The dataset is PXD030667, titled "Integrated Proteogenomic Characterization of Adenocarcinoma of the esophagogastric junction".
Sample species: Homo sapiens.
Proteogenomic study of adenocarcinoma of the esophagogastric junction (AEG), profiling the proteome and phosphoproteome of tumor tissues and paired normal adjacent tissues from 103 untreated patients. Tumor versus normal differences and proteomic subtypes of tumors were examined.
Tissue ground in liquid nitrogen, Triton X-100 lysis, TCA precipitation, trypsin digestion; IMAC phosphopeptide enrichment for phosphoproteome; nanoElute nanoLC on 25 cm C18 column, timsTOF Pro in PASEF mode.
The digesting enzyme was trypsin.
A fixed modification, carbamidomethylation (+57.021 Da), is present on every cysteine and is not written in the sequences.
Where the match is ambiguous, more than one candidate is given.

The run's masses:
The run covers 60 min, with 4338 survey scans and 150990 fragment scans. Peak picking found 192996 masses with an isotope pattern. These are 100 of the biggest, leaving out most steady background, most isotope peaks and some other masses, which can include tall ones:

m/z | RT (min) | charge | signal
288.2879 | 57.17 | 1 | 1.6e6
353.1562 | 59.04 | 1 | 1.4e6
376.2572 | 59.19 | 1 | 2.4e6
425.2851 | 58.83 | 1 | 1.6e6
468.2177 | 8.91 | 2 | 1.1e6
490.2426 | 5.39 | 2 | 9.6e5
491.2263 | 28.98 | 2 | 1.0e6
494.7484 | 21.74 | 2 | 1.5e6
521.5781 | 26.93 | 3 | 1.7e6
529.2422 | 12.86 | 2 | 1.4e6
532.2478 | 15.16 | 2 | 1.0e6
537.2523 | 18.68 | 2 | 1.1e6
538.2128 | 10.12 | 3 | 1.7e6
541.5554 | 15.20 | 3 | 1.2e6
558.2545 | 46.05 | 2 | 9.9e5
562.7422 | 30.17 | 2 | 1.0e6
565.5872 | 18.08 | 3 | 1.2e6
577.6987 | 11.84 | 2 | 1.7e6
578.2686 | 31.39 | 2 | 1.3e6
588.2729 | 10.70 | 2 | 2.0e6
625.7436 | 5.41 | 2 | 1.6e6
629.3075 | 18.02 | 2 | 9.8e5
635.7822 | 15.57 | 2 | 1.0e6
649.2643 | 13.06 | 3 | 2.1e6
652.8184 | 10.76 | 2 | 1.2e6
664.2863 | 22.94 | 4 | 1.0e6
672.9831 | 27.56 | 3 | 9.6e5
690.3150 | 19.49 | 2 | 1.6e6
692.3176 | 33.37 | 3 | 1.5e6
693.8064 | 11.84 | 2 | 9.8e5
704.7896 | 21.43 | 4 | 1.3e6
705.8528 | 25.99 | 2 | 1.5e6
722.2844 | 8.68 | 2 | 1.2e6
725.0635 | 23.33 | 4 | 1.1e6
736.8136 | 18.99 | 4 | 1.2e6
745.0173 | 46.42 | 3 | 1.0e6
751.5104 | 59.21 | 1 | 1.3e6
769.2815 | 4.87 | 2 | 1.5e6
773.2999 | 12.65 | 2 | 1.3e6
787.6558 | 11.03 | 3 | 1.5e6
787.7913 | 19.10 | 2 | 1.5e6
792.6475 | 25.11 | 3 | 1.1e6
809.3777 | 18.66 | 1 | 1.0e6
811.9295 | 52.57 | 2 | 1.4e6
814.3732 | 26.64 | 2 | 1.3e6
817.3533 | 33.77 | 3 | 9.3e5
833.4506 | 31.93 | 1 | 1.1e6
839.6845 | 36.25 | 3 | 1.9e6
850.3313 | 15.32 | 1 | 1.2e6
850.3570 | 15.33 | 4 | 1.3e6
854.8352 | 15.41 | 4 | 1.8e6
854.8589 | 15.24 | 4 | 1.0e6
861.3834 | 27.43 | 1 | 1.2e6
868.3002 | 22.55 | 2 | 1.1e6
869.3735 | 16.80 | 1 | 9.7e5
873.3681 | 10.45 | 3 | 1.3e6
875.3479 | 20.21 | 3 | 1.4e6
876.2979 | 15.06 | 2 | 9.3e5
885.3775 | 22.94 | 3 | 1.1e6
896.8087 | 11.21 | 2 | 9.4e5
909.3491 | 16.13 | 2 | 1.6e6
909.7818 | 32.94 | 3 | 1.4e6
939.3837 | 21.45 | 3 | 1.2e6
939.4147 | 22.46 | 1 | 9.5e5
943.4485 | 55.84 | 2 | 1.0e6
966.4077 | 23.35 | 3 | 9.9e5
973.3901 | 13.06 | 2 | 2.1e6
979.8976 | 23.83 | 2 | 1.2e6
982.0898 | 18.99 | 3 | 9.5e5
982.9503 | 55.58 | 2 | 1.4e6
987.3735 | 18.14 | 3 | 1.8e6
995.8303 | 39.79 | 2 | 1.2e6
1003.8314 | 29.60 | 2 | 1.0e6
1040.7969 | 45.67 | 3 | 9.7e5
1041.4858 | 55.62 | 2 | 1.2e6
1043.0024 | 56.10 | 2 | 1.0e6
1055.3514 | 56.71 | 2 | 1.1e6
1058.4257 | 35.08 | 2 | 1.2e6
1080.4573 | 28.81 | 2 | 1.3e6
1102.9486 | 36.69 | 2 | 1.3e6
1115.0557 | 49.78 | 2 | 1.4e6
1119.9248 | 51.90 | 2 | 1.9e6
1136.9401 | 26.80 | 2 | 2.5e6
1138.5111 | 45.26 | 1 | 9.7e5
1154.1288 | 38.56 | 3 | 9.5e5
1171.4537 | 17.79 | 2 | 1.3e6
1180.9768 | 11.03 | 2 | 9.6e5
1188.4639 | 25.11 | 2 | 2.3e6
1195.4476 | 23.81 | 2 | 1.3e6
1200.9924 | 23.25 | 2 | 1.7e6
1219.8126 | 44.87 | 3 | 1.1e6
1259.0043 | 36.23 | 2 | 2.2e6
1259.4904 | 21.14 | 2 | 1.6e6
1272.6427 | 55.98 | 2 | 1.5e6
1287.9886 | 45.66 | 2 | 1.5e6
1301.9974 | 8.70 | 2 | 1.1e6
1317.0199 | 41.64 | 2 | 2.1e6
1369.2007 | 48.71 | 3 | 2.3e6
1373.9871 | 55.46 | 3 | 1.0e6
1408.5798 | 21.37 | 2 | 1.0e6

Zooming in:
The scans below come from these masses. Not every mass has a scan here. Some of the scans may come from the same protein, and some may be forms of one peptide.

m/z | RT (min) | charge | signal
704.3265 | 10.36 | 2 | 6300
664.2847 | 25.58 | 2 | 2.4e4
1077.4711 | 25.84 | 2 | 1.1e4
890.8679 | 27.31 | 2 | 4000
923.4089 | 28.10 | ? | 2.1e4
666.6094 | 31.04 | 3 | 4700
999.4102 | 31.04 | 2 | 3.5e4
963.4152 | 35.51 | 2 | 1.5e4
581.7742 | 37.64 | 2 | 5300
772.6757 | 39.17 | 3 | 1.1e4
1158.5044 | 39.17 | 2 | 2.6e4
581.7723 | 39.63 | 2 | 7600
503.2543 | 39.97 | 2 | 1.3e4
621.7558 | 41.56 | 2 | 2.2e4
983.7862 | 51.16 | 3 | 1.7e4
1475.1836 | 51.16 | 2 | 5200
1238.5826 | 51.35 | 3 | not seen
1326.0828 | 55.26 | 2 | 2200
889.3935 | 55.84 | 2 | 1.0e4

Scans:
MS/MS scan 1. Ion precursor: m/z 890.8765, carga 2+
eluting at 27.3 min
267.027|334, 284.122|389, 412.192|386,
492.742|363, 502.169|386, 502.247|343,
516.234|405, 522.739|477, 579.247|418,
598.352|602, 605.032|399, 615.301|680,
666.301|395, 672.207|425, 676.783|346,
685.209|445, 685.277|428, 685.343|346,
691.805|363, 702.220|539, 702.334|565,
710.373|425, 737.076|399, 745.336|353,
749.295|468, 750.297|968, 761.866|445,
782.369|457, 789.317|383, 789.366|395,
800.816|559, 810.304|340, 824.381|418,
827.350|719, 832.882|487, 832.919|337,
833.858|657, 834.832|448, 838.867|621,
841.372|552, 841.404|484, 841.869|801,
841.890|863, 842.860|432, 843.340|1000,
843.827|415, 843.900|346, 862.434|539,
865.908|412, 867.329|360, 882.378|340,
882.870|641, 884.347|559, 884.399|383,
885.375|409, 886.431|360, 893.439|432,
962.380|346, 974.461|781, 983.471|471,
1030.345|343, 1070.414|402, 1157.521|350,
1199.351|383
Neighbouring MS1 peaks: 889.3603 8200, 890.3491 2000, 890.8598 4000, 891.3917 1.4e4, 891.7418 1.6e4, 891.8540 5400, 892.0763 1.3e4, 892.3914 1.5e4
Sequences that fit: unknown

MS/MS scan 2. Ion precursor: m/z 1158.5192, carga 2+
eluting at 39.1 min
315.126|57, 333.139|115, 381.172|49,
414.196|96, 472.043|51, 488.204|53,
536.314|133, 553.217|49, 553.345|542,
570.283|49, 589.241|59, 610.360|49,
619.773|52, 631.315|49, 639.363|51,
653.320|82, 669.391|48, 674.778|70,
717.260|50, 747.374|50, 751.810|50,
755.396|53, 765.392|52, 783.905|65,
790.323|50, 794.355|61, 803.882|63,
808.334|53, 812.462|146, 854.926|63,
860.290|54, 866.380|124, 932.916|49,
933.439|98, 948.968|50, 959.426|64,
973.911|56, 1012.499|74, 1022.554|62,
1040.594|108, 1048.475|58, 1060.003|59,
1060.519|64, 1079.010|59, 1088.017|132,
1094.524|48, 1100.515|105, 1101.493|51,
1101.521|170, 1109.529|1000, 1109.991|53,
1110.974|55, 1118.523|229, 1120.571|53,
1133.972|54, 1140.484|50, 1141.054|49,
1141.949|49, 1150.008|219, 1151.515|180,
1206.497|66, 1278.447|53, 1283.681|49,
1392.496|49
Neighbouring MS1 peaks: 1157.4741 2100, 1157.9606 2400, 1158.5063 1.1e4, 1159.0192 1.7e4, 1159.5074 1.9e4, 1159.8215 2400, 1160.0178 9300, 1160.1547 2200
Sequences that fit:
* YGTMAEGRS[+79.9663]EDNLSATPPALR | fairly high
From: GTPase IMAP family member 5 (GIMAP5, Q96F15)
Marked peaks: 536.314: y5-NH3+ | 553.345: y5+ | 803.882: y14++ | 812.462: y8+ | 866.380: b8+ | 948.968: y18-H3PO4++ | 1022.554: y10-NH3+ | 1048.475: y19++ | 1109.529: precursor-H3PO4++ | 1150.008: precursor-NH3++

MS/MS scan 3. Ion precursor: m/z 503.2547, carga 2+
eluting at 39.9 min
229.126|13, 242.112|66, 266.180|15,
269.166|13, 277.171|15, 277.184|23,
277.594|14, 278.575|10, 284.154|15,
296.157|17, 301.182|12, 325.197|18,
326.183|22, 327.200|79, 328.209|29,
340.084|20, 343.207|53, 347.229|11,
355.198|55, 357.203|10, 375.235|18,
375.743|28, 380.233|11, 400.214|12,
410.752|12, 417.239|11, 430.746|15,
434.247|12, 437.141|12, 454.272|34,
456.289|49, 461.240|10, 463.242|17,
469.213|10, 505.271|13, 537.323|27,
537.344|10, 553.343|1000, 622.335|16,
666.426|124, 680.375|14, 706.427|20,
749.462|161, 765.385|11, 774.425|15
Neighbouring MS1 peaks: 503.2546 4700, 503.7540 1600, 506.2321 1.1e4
Sequences that fit:
* SAT[+79.9663]LPLPAR | high
From: Sorbin and SH3 domain-containing protein 1 (SORBS1, Q9BX66)
Marked peaks: 229.126: y2-NH3+ | 242.112: b3-H3PO4+ | 277.171: y5++ | 325.197: y3-H2O+ | 326.183: y3-NH3+ | 340.084: b3+ | 343.207: y3+ | 355.198: b4-H3PO4+ | 375.235: y7-H3PO4++ | 410.752: y8-H3PO4++ | 454.272: precursor-H3PO4++ | 456.289: y4+ | 553.343: y5+ | 666.426: y6+ | 749.462: y7-H3PO4+

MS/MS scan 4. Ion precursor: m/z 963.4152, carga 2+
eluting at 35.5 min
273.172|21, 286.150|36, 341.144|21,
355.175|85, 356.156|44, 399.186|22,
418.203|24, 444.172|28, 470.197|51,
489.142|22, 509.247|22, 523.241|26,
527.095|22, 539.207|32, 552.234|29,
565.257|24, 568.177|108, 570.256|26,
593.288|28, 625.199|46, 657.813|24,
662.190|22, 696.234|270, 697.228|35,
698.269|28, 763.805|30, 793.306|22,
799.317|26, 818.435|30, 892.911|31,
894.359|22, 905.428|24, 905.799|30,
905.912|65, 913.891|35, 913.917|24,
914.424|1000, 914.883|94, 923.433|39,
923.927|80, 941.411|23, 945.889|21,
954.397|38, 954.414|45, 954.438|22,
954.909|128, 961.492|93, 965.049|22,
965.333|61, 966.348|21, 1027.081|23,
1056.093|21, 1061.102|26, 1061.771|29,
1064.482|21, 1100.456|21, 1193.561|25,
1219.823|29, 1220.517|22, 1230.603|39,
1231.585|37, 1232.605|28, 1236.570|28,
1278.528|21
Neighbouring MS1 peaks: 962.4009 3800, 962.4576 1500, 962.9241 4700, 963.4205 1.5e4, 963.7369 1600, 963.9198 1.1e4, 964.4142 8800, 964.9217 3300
Sequences that fit:
* RES[+79.9663]DGAPGDLTSLENER | fairly high
From: Sorbin and SH3 domain-containing protein 1 (SORBS1, Q9BX66)
Marked peaks: 286.150: b2+ | 341.144: internal-DGAP | 355.175: b3-H3PO4+ | 418.203: y3+ | 470.197: b4-H3PO4+ | 568.177: b4+ | 625.199: b5+ | 696.234: b6+ | 914.424: precursor-H3PO4++ | 954.414: precursor-H2O++ | 954.909: precursor-NH3++ | 961.492: y8+ | 965.333: b9+ | 1230.603: y11+

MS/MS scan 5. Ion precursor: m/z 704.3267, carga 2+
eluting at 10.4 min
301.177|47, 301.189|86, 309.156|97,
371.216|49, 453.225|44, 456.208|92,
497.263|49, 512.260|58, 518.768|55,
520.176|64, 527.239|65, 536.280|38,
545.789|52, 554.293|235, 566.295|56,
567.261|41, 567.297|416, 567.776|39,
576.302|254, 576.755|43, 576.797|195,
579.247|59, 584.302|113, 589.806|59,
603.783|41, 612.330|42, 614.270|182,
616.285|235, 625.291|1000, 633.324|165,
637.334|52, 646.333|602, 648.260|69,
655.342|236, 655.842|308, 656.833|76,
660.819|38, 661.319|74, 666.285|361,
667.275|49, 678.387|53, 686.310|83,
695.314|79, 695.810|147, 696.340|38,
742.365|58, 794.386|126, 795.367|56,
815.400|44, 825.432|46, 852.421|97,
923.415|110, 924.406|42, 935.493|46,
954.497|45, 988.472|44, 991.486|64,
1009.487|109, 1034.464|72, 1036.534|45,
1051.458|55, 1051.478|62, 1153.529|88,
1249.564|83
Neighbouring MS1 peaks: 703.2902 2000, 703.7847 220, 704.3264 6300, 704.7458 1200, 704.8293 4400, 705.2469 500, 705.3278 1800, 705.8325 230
Sequences that fit:
* SAPTQEKPTS[+79.9663]PGK | fairly high
* SAPTQEKPT[+79.9663]SPGK | very low
From: Sorbin and SH3 domain-containing protein 1 (SORBS1, Q9BX66)
Marked peaks (top candidate): 301.189: y3+ | 456.208: internal-PTQE | 520.176: internal-PTS[+79.9663]PG | 576.302: y11-H3PO4++ | 576.755: y10++ | 584.302: internal-PTQEK | 614.270: b6+ | 616.285: y11-H2O++ | 625.291: y11++ | 648.260: y6-H2O+ | 655.342: precursor-H3PO4++ | 655.842: precursor-H3PO4++ 13C | 660.819: y12++ | 666.285: y6+ | 695.314: precursor-H2O++ | 695.810: precursor-NH3++ | 742.365: b7+ | 794.386: y7+ | 825.432: y8-H3PO4+ | 923.415: y8+ | 1009.487: b10-H3PO4+ | 1034.464: y9-NH3+ | 1051.478: y9+ | 1249.564: y11+

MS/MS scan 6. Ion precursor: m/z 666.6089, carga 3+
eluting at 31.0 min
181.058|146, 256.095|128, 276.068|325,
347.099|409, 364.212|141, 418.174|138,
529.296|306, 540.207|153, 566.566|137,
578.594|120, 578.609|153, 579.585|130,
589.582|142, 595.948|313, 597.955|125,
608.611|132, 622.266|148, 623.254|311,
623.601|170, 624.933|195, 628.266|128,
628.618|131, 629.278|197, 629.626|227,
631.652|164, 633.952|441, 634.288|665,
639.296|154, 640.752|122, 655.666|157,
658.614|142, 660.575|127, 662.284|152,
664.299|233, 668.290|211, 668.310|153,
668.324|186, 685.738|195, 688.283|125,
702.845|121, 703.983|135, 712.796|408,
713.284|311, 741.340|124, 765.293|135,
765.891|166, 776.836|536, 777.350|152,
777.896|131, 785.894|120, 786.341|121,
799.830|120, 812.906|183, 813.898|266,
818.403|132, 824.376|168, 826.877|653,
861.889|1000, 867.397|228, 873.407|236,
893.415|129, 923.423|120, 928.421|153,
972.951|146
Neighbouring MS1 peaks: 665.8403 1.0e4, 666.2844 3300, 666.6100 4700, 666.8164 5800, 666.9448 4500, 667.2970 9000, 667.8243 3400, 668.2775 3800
Sequences that fit:
* DCAVKPCQS[+79.9663]DEVPDGIK | fairly high
From: ERO1-like protein alpha (ERO1A, Q96HE7)
Marked peaks: 347.099: b3+ | 529.296: y5+ | 633.952: precursor-H3PO4+++ | 634.288: precursor-H3PO4+++ 13C | 685.738: b11++ | 712.796: y12++ | 776.836: y13++ | 812.906: y15-H3PO4++ | 861.889: y15++

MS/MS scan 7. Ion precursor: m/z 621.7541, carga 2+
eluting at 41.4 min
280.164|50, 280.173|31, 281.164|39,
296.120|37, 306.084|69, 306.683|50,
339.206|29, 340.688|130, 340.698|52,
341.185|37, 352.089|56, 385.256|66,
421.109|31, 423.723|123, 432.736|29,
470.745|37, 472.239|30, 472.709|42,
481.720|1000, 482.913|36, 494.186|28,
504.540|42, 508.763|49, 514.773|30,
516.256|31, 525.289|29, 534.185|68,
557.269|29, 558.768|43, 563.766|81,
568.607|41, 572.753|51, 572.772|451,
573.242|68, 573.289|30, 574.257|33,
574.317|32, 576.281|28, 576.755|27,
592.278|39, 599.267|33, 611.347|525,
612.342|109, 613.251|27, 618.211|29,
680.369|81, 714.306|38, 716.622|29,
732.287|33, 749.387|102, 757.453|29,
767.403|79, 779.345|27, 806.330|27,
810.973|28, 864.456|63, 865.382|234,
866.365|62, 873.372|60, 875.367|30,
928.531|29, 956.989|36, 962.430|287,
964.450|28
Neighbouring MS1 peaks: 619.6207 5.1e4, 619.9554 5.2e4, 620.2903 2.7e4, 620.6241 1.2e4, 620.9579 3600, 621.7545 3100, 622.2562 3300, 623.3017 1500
Sequences that fit:
* S[+79.9663]LPSS[+79.9663]PELPR | high
From: Dual specificity testis-specific protein kinase 1 (TESK1, Q15569)
Marked peaks: 280.164: b3-H3PO4+ | 340.688: y6-H3PO4++ | 352.089: internal-PSS[+79.9663] | 385.256: y3+ | 432.736: y8-H3PO4++ | 472.709: y8-H2O++ | 481.720: y8++ | 572.772: precursor-H3PO4++ | 611.347: y5+ | 613.251: precursor-NH3++ | 680.369: y6-H3PO4+ | 767.403: y7-H3PO4+ | 864.456: y8-H3PO4+ | 865.382: y7+ | 873.372: b8-H3PO4+ | 962.430: y8+

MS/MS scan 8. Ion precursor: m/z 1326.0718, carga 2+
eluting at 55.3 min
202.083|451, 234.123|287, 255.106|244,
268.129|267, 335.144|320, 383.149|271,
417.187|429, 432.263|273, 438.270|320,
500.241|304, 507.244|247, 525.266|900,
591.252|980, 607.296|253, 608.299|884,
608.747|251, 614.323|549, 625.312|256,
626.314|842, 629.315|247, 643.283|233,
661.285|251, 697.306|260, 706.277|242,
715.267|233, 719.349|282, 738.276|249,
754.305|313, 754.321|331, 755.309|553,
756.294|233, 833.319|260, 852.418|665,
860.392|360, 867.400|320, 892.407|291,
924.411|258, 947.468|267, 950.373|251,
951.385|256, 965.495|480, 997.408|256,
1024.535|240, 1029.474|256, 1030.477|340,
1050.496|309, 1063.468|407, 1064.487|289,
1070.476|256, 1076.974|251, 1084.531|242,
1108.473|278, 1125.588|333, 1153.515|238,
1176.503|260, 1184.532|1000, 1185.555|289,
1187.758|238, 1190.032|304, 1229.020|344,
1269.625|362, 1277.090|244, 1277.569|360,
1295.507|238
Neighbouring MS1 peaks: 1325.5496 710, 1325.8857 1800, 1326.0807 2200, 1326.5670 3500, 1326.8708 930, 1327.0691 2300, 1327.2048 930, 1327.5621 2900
Sequences that fit:
* S[+79.9663]SAISPTPEISSETPGYIYSSNFH | medium
* SSAIS[+79.9663]PTPEISSETPGYIYSSNFH | very low
From: Sorbin and SH3 domain-containing protein 1 (SORBS1, Q9BX66)
Marked peaks (top candidate): 417.187: y3+ | 525.266: b6-H3PO4+ | 591.252: y5+ | 626.314: b7-H3PO4+ | 706.277: b7-H2O+ | 754.321: y6+ | 852.418: b9-H3PO4+ | 867.400: y7+ | 950.373: b9+ | 951.385: b9+ 13C | 965.495: b10-H3PO4+ | 1030.477: y8+ | 1063.468: b10+ | 1184.532: y10+ | 1277.090: precursor-H3PO4++

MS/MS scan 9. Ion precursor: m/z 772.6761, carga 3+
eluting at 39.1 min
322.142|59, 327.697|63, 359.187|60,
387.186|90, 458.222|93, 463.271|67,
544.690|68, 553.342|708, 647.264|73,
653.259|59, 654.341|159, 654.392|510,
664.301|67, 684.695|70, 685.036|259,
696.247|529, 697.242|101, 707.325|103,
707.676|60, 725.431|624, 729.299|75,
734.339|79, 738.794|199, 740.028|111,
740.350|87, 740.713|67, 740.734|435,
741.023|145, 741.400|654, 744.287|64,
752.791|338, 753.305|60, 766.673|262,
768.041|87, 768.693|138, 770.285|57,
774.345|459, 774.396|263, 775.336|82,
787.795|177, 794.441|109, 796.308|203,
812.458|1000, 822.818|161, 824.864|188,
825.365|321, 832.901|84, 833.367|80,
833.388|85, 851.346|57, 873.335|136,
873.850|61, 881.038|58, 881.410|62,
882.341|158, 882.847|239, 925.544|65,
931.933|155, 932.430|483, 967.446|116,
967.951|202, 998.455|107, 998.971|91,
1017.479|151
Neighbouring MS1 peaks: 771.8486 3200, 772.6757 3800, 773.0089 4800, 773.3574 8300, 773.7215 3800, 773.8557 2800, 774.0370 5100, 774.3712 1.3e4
Sequences that fit:
* YGTMAEGRS[+79.9663]EDNLSATPPALR | fairly high
From: GTPase IMAP family member 5 (GIMAP5, Q96F15)
Marked peaks: 322.142: b3+ | 327.697: y6++ | 463.271: y9++ | 553.342: y5+ | 647.264: b12-H3PO4++ | 653.259: b6+ | 654.392: y6+ | 696.247: b12++ | 725.431: y7+ | 740.028: precursor-H3PO4+++ | 744.287: b13-NH3++ | 752.791: b13++ | 766.673: precursor-H2O+++ | 787.795: b14-NH3++ | 794.441: y8-H2O+ | 796.308: b14++ | 812.458: y8+ | 822.818: b15-H2O++ | 833.367: b16-H3PO4++ | 873.335: b16-H2O++ | 882.341: b16++ | 882.847: b16++ 13C | 925.544: y9+ | 932.430: y17++

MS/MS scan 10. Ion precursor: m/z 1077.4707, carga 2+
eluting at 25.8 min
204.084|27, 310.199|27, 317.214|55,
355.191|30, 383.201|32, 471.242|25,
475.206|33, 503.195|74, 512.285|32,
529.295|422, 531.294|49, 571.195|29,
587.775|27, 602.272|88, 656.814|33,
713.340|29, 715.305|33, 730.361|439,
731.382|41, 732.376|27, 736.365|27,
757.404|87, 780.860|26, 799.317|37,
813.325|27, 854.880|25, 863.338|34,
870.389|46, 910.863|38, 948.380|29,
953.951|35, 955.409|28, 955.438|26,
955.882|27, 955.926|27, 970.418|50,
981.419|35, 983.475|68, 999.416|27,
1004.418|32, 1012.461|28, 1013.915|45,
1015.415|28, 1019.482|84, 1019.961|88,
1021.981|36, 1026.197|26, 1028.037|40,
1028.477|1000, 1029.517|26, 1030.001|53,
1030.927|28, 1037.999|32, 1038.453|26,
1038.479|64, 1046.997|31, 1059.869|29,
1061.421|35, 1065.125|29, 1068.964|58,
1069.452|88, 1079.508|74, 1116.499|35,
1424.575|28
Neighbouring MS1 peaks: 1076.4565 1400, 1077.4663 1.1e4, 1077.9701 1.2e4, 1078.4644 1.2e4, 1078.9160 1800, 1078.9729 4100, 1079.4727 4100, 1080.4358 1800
Sequences that fit:
* RDCAVKPCQS[+79.9663]DEVPDGIK | high
From: ERO1-like protein alpha (ERO1A, Q96HE7)
Marked peaks: 317.214: y3+ | 471.242: y9-H3PO4++ | 475.206: a4+ | 503.195: b4+ | 529.295: y5+ | 602.272: b5+ | 713.340: b6-NH3+ | 730.361: b6+ | 757.404: y7+ | 813.325: b13++ | 870.389: b15-H3PO4++ | 910.863: b15-NH3++ | 955.438: b17-H3PO4++ | 970.418: b8-NH3+ | 999.416: y17++ | 1004.418: b17++ | 1028.477: precursor-H3PO4++ | 1068.964: precursor-NH3++ | 1424.575: y12+

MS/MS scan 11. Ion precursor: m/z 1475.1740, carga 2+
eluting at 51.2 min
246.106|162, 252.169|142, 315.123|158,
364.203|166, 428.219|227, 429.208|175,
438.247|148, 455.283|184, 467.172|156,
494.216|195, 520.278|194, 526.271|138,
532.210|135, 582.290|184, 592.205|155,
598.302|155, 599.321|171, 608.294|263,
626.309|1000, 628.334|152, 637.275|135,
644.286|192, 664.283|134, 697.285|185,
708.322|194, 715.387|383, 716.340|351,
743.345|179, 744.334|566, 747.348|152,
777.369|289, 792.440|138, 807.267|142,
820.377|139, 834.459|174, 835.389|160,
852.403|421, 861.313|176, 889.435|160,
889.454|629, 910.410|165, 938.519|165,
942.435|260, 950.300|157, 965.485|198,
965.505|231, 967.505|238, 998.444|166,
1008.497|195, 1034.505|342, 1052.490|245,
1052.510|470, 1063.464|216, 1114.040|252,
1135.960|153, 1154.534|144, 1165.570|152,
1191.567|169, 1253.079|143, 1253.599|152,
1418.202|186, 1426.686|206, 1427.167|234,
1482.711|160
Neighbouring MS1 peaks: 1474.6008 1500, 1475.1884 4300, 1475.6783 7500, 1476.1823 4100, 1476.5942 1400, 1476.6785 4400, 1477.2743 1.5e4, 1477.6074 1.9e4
Sequences that fit:
* S[+79.9663]SAISPTPEISSETPGYIYSSNFHAVK | low
* SSAIS[+79.9663]PTPEISSETPGYIYSSNFHAVK | very low
* SSAISPT[+79.9663]PEISSETPGYIYSSNFHAVK | very low
From: Sorbin and SH3 domain-containing protein 1 (SORBS1, Q9BX66)
Marked peaks (top candidate): 428.219: b5-H3PO4+ | 626.309: b7-H3PO4+ | 715.387: y6+ | 852.403: b9-H3PO4+ | 889.454: y8+ | 965.485: b10-H3PO4+ | 1034.505: y9-H2O+ | 1052.510: y9+ | 1063.464: b10+ | 1482.711: y13+

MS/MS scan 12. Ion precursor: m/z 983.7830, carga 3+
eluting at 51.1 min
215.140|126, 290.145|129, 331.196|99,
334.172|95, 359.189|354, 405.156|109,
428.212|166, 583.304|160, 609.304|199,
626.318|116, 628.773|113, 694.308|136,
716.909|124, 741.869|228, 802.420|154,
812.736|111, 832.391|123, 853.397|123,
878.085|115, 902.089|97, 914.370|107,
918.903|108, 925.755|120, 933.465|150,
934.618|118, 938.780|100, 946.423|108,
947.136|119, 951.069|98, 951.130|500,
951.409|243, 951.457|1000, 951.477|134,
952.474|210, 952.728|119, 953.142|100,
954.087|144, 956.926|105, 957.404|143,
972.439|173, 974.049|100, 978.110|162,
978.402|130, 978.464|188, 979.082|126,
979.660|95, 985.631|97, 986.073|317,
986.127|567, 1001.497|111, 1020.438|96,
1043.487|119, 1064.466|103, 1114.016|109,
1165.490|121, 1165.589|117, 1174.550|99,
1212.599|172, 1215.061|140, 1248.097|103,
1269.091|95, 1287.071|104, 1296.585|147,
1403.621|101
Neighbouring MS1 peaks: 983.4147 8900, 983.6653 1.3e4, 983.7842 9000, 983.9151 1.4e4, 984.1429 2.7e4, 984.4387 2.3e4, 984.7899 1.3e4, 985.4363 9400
Sequences that fit:
* SSAIS[+79.9663]PTPEISSETPGYIYSSNFHAVK | very low
* S[+79.9663]SAISPTPEISSETPGYIYSSNFHAVK | very low
* SSAISPTPEISSET[+79.9663]PGYIYSSNFHAVK | very low
From: Sorbin and SH3 domain-containing protein 1 (SORBS1, Q9BX66), if the peptide is right
Marked peaks (top candidate): 331.196: a4+ | 359.189: b4+ | 428.212: b5-H3PO4+ | 583.304: y10++ | 626.318: b7-H3PO4+ | 741.869: y13++ | 802.420: y7+ | 902.089: y24+++ | 951.130: precursor-H3PO4+++ | 951.457: precursor-H3PO4+++ 13C | 978.110: precursor-NH3+++ | 1165.589: y10+ | 1212.599: y22++ | 1287.071: y23-H2O++

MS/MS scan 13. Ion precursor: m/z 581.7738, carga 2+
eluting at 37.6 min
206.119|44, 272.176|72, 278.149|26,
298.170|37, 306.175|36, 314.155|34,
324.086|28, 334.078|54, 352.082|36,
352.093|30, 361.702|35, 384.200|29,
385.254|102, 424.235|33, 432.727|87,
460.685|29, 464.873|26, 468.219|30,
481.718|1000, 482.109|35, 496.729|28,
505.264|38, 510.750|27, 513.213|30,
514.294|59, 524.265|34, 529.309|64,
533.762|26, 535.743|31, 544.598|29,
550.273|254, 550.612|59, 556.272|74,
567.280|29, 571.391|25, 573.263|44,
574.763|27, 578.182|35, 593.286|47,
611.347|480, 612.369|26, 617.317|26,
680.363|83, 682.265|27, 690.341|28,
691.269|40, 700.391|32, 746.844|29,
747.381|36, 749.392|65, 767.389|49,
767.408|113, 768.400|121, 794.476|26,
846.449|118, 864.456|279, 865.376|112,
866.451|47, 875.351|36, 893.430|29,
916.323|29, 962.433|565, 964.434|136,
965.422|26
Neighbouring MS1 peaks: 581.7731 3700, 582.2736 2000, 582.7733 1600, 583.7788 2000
Against scan 7, the neutral mass is about 79.96 Da lighter. Shared peaks include that scan's y3+, y5+, y7+, y8+ and y8++.
Sequences that fit:
* SLPSS[+79.9663]PELPR | fairly high
* SLPS[+79.9663]SPELPR | very low
From: Dual specificity testis-specific protein kinase 1 (TESK1, Q15569)
Marked peaks (top candidate): 298.170: b3+ | 306.175: y5++ | 384.200: y7-H3PO4++ | 385.254: y3+ | 432.727: y8-H3PO4++ | 481.718: y8++ | 514.294: y4+ | 573.263: precursor-NH3++ | 578.182: internal-PSS[+79.9663]PE | 611.347: y5+ | 680.363: y6-H3PO4+ | 691.269: internal-PSS[+79.9663]PEL | 767.408: y7-H3PO4+ | 864.456: y8-H3PO4+ | 865.376: y7+ | 962.433: y8+

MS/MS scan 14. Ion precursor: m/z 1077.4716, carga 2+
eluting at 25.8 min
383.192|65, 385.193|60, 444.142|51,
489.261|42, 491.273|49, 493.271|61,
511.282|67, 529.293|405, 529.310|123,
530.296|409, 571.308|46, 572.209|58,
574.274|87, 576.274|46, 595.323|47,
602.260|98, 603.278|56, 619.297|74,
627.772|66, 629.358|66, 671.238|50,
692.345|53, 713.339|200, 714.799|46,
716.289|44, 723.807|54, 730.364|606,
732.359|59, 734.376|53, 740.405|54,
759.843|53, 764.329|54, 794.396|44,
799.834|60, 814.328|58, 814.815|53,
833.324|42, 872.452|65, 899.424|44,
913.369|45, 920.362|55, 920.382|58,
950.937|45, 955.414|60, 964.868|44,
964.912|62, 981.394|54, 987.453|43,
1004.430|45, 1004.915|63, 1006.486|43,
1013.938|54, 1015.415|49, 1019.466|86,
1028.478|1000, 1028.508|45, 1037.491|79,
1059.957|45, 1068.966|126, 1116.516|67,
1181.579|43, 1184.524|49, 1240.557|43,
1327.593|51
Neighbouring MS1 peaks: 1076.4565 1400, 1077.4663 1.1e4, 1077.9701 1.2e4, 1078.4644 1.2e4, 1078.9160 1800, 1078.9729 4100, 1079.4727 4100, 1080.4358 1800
The same precursor as scan 10 and at about the same time. Shared peaks include that scan's b5+, b6+, b17++ and y5+.
Sequences that fit:
* RDCAVKPCQS[+79.9663]DEVPDGIK | fairly high
From: ERO1-like protein alpha (ERO1A, Q96HE7)
Marked peaks: 383.192: internal-PDGI | 511.282: y5-H2O+ | 529.293: y5+ | 574.274: a5+ | 602.260: b5+ | 713.339: b6-NH3+ | 714.799: b12-H3PO4++ | 730.364: b6+ | 764.329: b13-H3PO4++ | 872.452: y8+ | 955.414: b17-H3PO4++ | 987.453: b8+ | 1004.430: b17++ | 1028.478: precursor-H3PO4++ | 1068.966: precursor-NH3++ | 1184.524: b10-H3PO4+

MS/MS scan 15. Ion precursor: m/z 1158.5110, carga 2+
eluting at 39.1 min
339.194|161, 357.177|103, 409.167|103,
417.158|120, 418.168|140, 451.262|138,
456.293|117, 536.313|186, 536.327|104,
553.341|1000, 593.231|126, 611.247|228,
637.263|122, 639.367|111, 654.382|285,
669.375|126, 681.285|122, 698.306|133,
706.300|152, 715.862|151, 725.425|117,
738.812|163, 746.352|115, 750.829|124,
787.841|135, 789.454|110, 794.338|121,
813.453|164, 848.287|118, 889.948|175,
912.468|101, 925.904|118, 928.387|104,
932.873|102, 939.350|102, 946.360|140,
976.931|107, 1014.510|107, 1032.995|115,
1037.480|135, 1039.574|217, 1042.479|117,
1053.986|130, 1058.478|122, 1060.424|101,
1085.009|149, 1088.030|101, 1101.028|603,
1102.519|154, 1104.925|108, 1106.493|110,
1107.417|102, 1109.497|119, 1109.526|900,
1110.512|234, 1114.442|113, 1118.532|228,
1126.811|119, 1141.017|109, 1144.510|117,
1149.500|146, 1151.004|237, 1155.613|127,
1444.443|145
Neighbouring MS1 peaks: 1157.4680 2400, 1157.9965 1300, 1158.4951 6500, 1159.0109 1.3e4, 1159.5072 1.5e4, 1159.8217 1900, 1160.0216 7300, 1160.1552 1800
Same neutral mass as scan 9, in a different charge state and at about the same time. Recurring here: that scan's y5+, y6+ and y7+.
Sequences that fit:
* YGTMAEGRS[+79.9663]EDNLSATPPALR | medium
* YGT[+79.9663]MAEGRSEDNLSATPPALR | very low
From: GTPase IMAP family member 5 (GIMAP5, Q96F15)
Marked peaks (top candidate): 357.177: internal-SATP | 456.293: y4+ | 536.313: y5-NH3+ | 553.341: y5+ | 654.382: y6+ | 725.425: y7+ | 1039.574: y10+ | 1109.526: precursor-H3PO4++ | 1149.500: precursor-H2O++

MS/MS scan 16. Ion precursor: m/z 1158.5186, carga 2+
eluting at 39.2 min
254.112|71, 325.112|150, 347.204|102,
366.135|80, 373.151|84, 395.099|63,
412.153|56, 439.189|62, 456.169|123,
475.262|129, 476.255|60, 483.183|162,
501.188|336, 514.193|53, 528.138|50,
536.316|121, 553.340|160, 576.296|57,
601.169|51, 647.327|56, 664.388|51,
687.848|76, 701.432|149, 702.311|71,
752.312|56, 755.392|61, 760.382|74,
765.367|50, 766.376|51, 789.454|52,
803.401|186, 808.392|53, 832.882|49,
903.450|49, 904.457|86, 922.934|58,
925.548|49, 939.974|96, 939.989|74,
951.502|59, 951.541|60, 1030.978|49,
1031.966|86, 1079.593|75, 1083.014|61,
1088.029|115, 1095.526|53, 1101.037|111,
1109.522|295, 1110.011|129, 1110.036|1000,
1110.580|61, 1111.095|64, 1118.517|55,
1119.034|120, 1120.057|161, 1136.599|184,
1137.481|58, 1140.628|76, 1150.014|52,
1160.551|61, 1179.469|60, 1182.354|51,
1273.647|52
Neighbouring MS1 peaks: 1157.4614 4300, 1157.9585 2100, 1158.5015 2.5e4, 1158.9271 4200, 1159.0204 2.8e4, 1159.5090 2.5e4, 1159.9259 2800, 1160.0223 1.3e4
Sequences that fit:
* YGTMAEGRS[+79.9663]EDNLSATPPALR | low
* YGT[+79.9663]MAEGRSEDNLSATPPALR | very low
From: GTPase IMAP family member 5 (GIMAP5, Q96F15), if the peptide is right
Marked peaks (top candidate): 536.316: y5-NH3+ | 553.340: y5+ | 925.548: y9+ | 1109.522: precursor-H3PO4++ | 1136.599: y11-H2O+ | 1150.014: precursor-NH3++ | 1179.469: b11-H3PO4+

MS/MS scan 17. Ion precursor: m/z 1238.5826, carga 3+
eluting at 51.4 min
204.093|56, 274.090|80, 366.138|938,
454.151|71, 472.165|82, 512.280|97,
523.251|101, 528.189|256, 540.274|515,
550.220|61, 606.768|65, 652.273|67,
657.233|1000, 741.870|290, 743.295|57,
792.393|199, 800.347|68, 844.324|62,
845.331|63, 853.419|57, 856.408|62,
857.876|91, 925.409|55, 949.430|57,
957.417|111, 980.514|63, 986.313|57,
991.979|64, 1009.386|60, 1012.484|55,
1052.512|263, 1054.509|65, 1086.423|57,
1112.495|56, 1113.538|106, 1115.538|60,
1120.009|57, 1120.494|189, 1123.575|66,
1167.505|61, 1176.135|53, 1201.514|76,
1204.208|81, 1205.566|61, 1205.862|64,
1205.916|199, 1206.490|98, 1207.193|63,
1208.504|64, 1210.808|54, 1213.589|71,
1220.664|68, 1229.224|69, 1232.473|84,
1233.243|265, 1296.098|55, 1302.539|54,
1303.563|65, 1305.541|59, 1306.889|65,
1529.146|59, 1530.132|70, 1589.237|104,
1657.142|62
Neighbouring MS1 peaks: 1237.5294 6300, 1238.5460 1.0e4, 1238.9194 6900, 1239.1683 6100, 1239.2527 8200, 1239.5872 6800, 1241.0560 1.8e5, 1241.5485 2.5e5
Sequences that fit:
* APSANVPQSSAIS[+79.9663]PTPEISSETPGYIYSSNFHAVK | very low
* APSANVPQSSAISPT[+79.9663]PEISSETPGYIYSSNFHAVK | very low
From: Sorbin and SH3 domain-containing protein 1 (SORBS1, Q9BX66), if the peptide is right
Marked peaks (top candidate): 512.280: a6+ | 523.251: b6-NH3+ | 540.274: b6+ | 741.870: y13++ | 792.393: y14++ | 991.979: y18-NH3++ | 1052.512: y9+ | 1113.538: y20++ | 1123.575: b12+ | 1205.916: precursor-H3PO4+++ | 1296.098: y23++

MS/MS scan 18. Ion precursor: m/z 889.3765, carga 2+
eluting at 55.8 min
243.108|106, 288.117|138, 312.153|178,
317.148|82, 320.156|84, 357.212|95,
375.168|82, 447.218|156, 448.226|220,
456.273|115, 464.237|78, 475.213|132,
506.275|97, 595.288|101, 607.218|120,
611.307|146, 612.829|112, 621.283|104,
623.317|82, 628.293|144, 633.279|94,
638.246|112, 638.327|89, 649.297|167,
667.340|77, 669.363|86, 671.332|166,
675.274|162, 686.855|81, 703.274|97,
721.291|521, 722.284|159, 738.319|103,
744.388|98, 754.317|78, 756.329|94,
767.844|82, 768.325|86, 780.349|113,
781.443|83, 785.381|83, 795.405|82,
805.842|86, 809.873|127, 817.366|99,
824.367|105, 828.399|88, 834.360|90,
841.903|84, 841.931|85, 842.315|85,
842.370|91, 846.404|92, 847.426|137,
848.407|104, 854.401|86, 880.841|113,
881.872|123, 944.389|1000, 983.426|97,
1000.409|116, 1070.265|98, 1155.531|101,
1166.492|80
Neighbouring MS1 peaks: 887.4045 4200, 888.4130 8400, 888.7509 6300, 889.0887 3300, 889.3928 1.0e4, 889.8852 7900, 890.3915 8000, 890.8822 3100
Sequences that fit:
* PVDYMDLPFSSS[+79.9663]PSR | very low
* PVDYMDLPFSS[+79.9663]SPSR | very low
* PVDYMDLPFS[+79.9663]SSPSR | very low
* PVDYMDLPFSSSPS[+79.9663]R | very low
From: Sorbin and SH3 domain-containing protein 1 (SORBS1, Q9BX66), if the peptide is right
Marked peaks (top candidate): 312.153: b3+ | 447.218: a4+ | 475.213: b4+ | 703.274: b6-H2O+ | 721.291: b6+ | 834.360: b7+ | 846.404: y8-H3PO4+ | 880.841: precursor-NH3++ | 944.389: y8+

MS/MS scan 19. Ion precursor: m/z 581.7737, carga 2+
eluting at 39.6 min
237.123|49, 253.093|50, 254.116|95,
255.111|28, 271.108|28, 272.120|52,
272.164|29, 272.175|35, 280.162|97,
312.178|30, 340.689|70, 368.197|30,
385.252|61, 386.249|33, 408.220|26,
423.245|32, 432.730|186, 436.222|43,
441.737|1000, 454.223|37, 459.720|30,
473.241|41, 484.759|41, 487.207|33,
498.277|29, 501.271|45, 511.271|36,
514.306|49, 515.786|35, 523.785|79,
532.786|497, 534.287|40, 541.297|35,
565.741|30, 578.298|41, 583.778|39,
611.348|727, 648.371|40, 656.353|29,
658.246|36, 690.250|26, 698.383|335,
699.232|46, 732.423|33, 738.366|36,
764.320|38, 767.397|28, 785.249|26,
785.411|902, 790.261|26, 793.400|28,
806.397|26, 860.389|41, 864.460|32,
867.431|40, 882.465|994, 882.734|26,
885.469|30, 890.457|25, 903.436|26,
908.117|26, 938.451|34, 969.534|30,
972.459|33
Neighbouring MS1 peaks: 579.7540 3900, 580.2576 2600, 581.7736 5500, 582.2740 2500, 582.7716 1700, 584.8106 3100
Compared with scan 7, this peptide measures about 79.96 Da lighter. Shared peaks include that scan's y3+ and y5+. Shifted by that mass, divided by the ion's charge: scan 7's y7+ to 785.411, y8+ to 882.465, y8++ to 441.737.
Sequences that fit:
* S[+79.9663]LPSSPELPR | high
From: Dual specificity testis-specific protein kinase 1 (TESK1, Q15569)
Marked peaks: 253.093: a2+ | 272.175: y2+ | 280.162: b3-H3PO4+ | 340.689: y6-H2O++ | 385.252: y3+ | 432.730: y8-H2O++ | 441.737: y8++ | 454.223: b5-H3PO4+ | 498.277: y9++ | 532.786: precursor-H3PO4++ | 611.348: y5+ | 698.383: y6+ | 767.397: y7-H2O+ | 785.411: y7+ | 793.400: b8-H3PO4+ | 864.460: y8-H2O+ | 882.465: y8+ | 890.457: b9-H3PO4+

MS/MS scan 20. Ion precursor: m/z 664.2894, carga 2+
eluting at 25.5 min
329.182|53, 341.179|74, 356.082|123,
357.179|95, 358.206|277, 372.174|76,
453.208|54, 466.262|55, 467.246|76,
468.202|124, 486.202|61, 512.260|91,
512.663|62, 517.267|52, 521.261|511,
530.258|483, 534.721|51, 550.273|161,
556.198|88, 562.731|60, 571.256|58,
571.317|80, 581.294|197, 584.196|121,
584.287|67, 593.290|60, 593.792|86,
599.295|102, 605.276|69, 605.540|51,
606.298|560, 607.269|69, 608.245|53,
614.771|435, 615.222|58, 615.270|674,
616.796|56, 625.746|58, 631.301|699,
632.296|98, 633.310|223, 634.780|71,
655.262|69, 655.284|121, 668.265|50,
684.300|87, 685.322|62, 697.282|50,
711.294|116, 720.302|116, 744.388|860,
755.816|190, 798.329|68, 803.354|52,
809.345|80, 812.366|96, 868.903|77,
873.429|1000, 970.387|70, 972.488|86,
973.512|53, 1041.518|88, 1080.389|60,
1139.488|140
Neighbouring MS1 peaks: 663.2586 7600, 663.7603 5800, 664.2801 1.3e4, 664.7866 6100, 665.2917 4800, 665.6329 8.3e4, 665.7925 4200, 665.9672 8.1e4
Sequences that fit:
* STS[+79.9663]VELTGDPNK | fairly high
* S[+79.9663]TSVELTGDPNK | very low
From: Hydroxycarboxylic acid receptor 2 (HCAR2, Q8TDS4) (or a close relative)
Marked peaks (top candidate): 341.179: y3-NH3+ | 356.082: b3+ | 357.179: b4-H3PO4+ | 358.206: y3+ | 521.261: y10-H3PO4++ | 530.258: y5+ | 556.198: a5+ | 584.196: b5+ | 599.295: b6-H3PO4+ | 631.301: y6+ | 655.284: precursor-H2O++ | 697.282: b6+ | 744.388: y7+ | 798.329: b7+ | 873.429: y8+ | 970.387: b9+ | 972.488: y9+ | 1041.518: y10-H3PO4+ | 1139.488: y10+

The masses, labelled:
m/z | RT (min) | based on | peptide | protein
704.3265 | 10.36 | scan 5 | SAPTQEKPTS[+79.9663]PGK (site uncertain) | SORBS1
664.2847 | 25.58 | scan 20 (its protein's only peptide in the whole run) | STS[+79.9663]VELTGDPNK (site uncertain) | HCAR2 (or a close relative) (rests on one peptide)
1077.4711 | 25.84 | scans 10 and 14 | RDCAVKPCQS[+79.9663]DEVPDGIK | ERO1A
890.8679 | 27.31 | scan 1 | unknown | -
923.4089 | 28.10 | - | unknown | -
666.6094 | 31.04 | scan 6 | DCAVKPCQS[+79.9663]DEVPDGIK | ERO1A
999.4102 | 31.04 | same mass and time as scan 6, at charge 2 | DCAVKPCQS[+79.9663]DEVPDGIK | ERO1A
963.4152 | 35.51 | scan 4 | RES[+79.9663]DGAPGDLTSLENER | SORBS1
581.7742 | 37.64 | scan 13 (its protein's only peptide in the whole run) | SLPSS[+79.9663]PELPR (site uncertain) | TESK1 (rests on one peptide)
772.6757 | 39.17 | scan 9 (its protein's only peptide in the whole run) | YGTMAEGRS[+79.9663]EDNLSATPPALR | GIMAP5 (rests on one peptide)
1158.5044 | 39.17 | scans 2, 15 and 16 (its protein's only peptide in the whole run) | YGTMAEGRS[+79.9663]EDNLSATPPALR | GIMAP5 (rests on one peptide)
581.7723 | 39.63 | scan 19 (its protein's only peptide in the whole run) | S[+79.9663]LPSSPELPR | TESK1 (rests on one peptide)
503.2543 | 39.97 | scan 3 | SAT[+79.9663]LPLPAR | SORBS1
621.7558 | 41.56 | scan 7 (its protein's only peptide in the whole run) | S[+79.9663]LPSS[+79.9663]PELPR | TESK1 (rests on one peptide)
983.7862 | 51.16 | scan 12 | SSAIS[+79.9663]PTPEISSETPGYIYSSNFHAVK (only a guess) | SORBS1, if the peptide is right
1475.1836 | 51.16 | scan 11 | S[+79.9663]SAISPTPEISSETPGYIYSSNFHAVK (site uncertain) | SORBS1
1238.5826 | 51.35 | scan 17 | APSANVPQSSAIS[+79.9663]PTPEISSETPGYIYSSNFHAVK (only a guess) | SORBS1, if the peptide is right
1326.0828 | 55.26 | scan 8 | S[+79.9663]SAISPTPEISSETPGYIYSSNFH (site uncertain) | SORBS1
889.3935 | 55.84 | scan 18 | PVDYMDLPFSSS[+79.9663]PSR (only a guess) | SORBS1, if the peptide is right

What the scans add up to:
- Scans 3, 4, 5, 8 and 11: 5 peptides of Sorbin and SH3 domain-containing protein 1 (SORBS1, Q9BX66). These scans cover residues 341-353, 495-503 and 636-679 of its 1292 residues. Scans 12, 17 and 18 may belong here too.
- Scans 6, 10 and 14: 2 peptides of ERO1-like protein alpha (ERO1A, Q96HE7). These scans cover residues 97-114 of its 468 residues.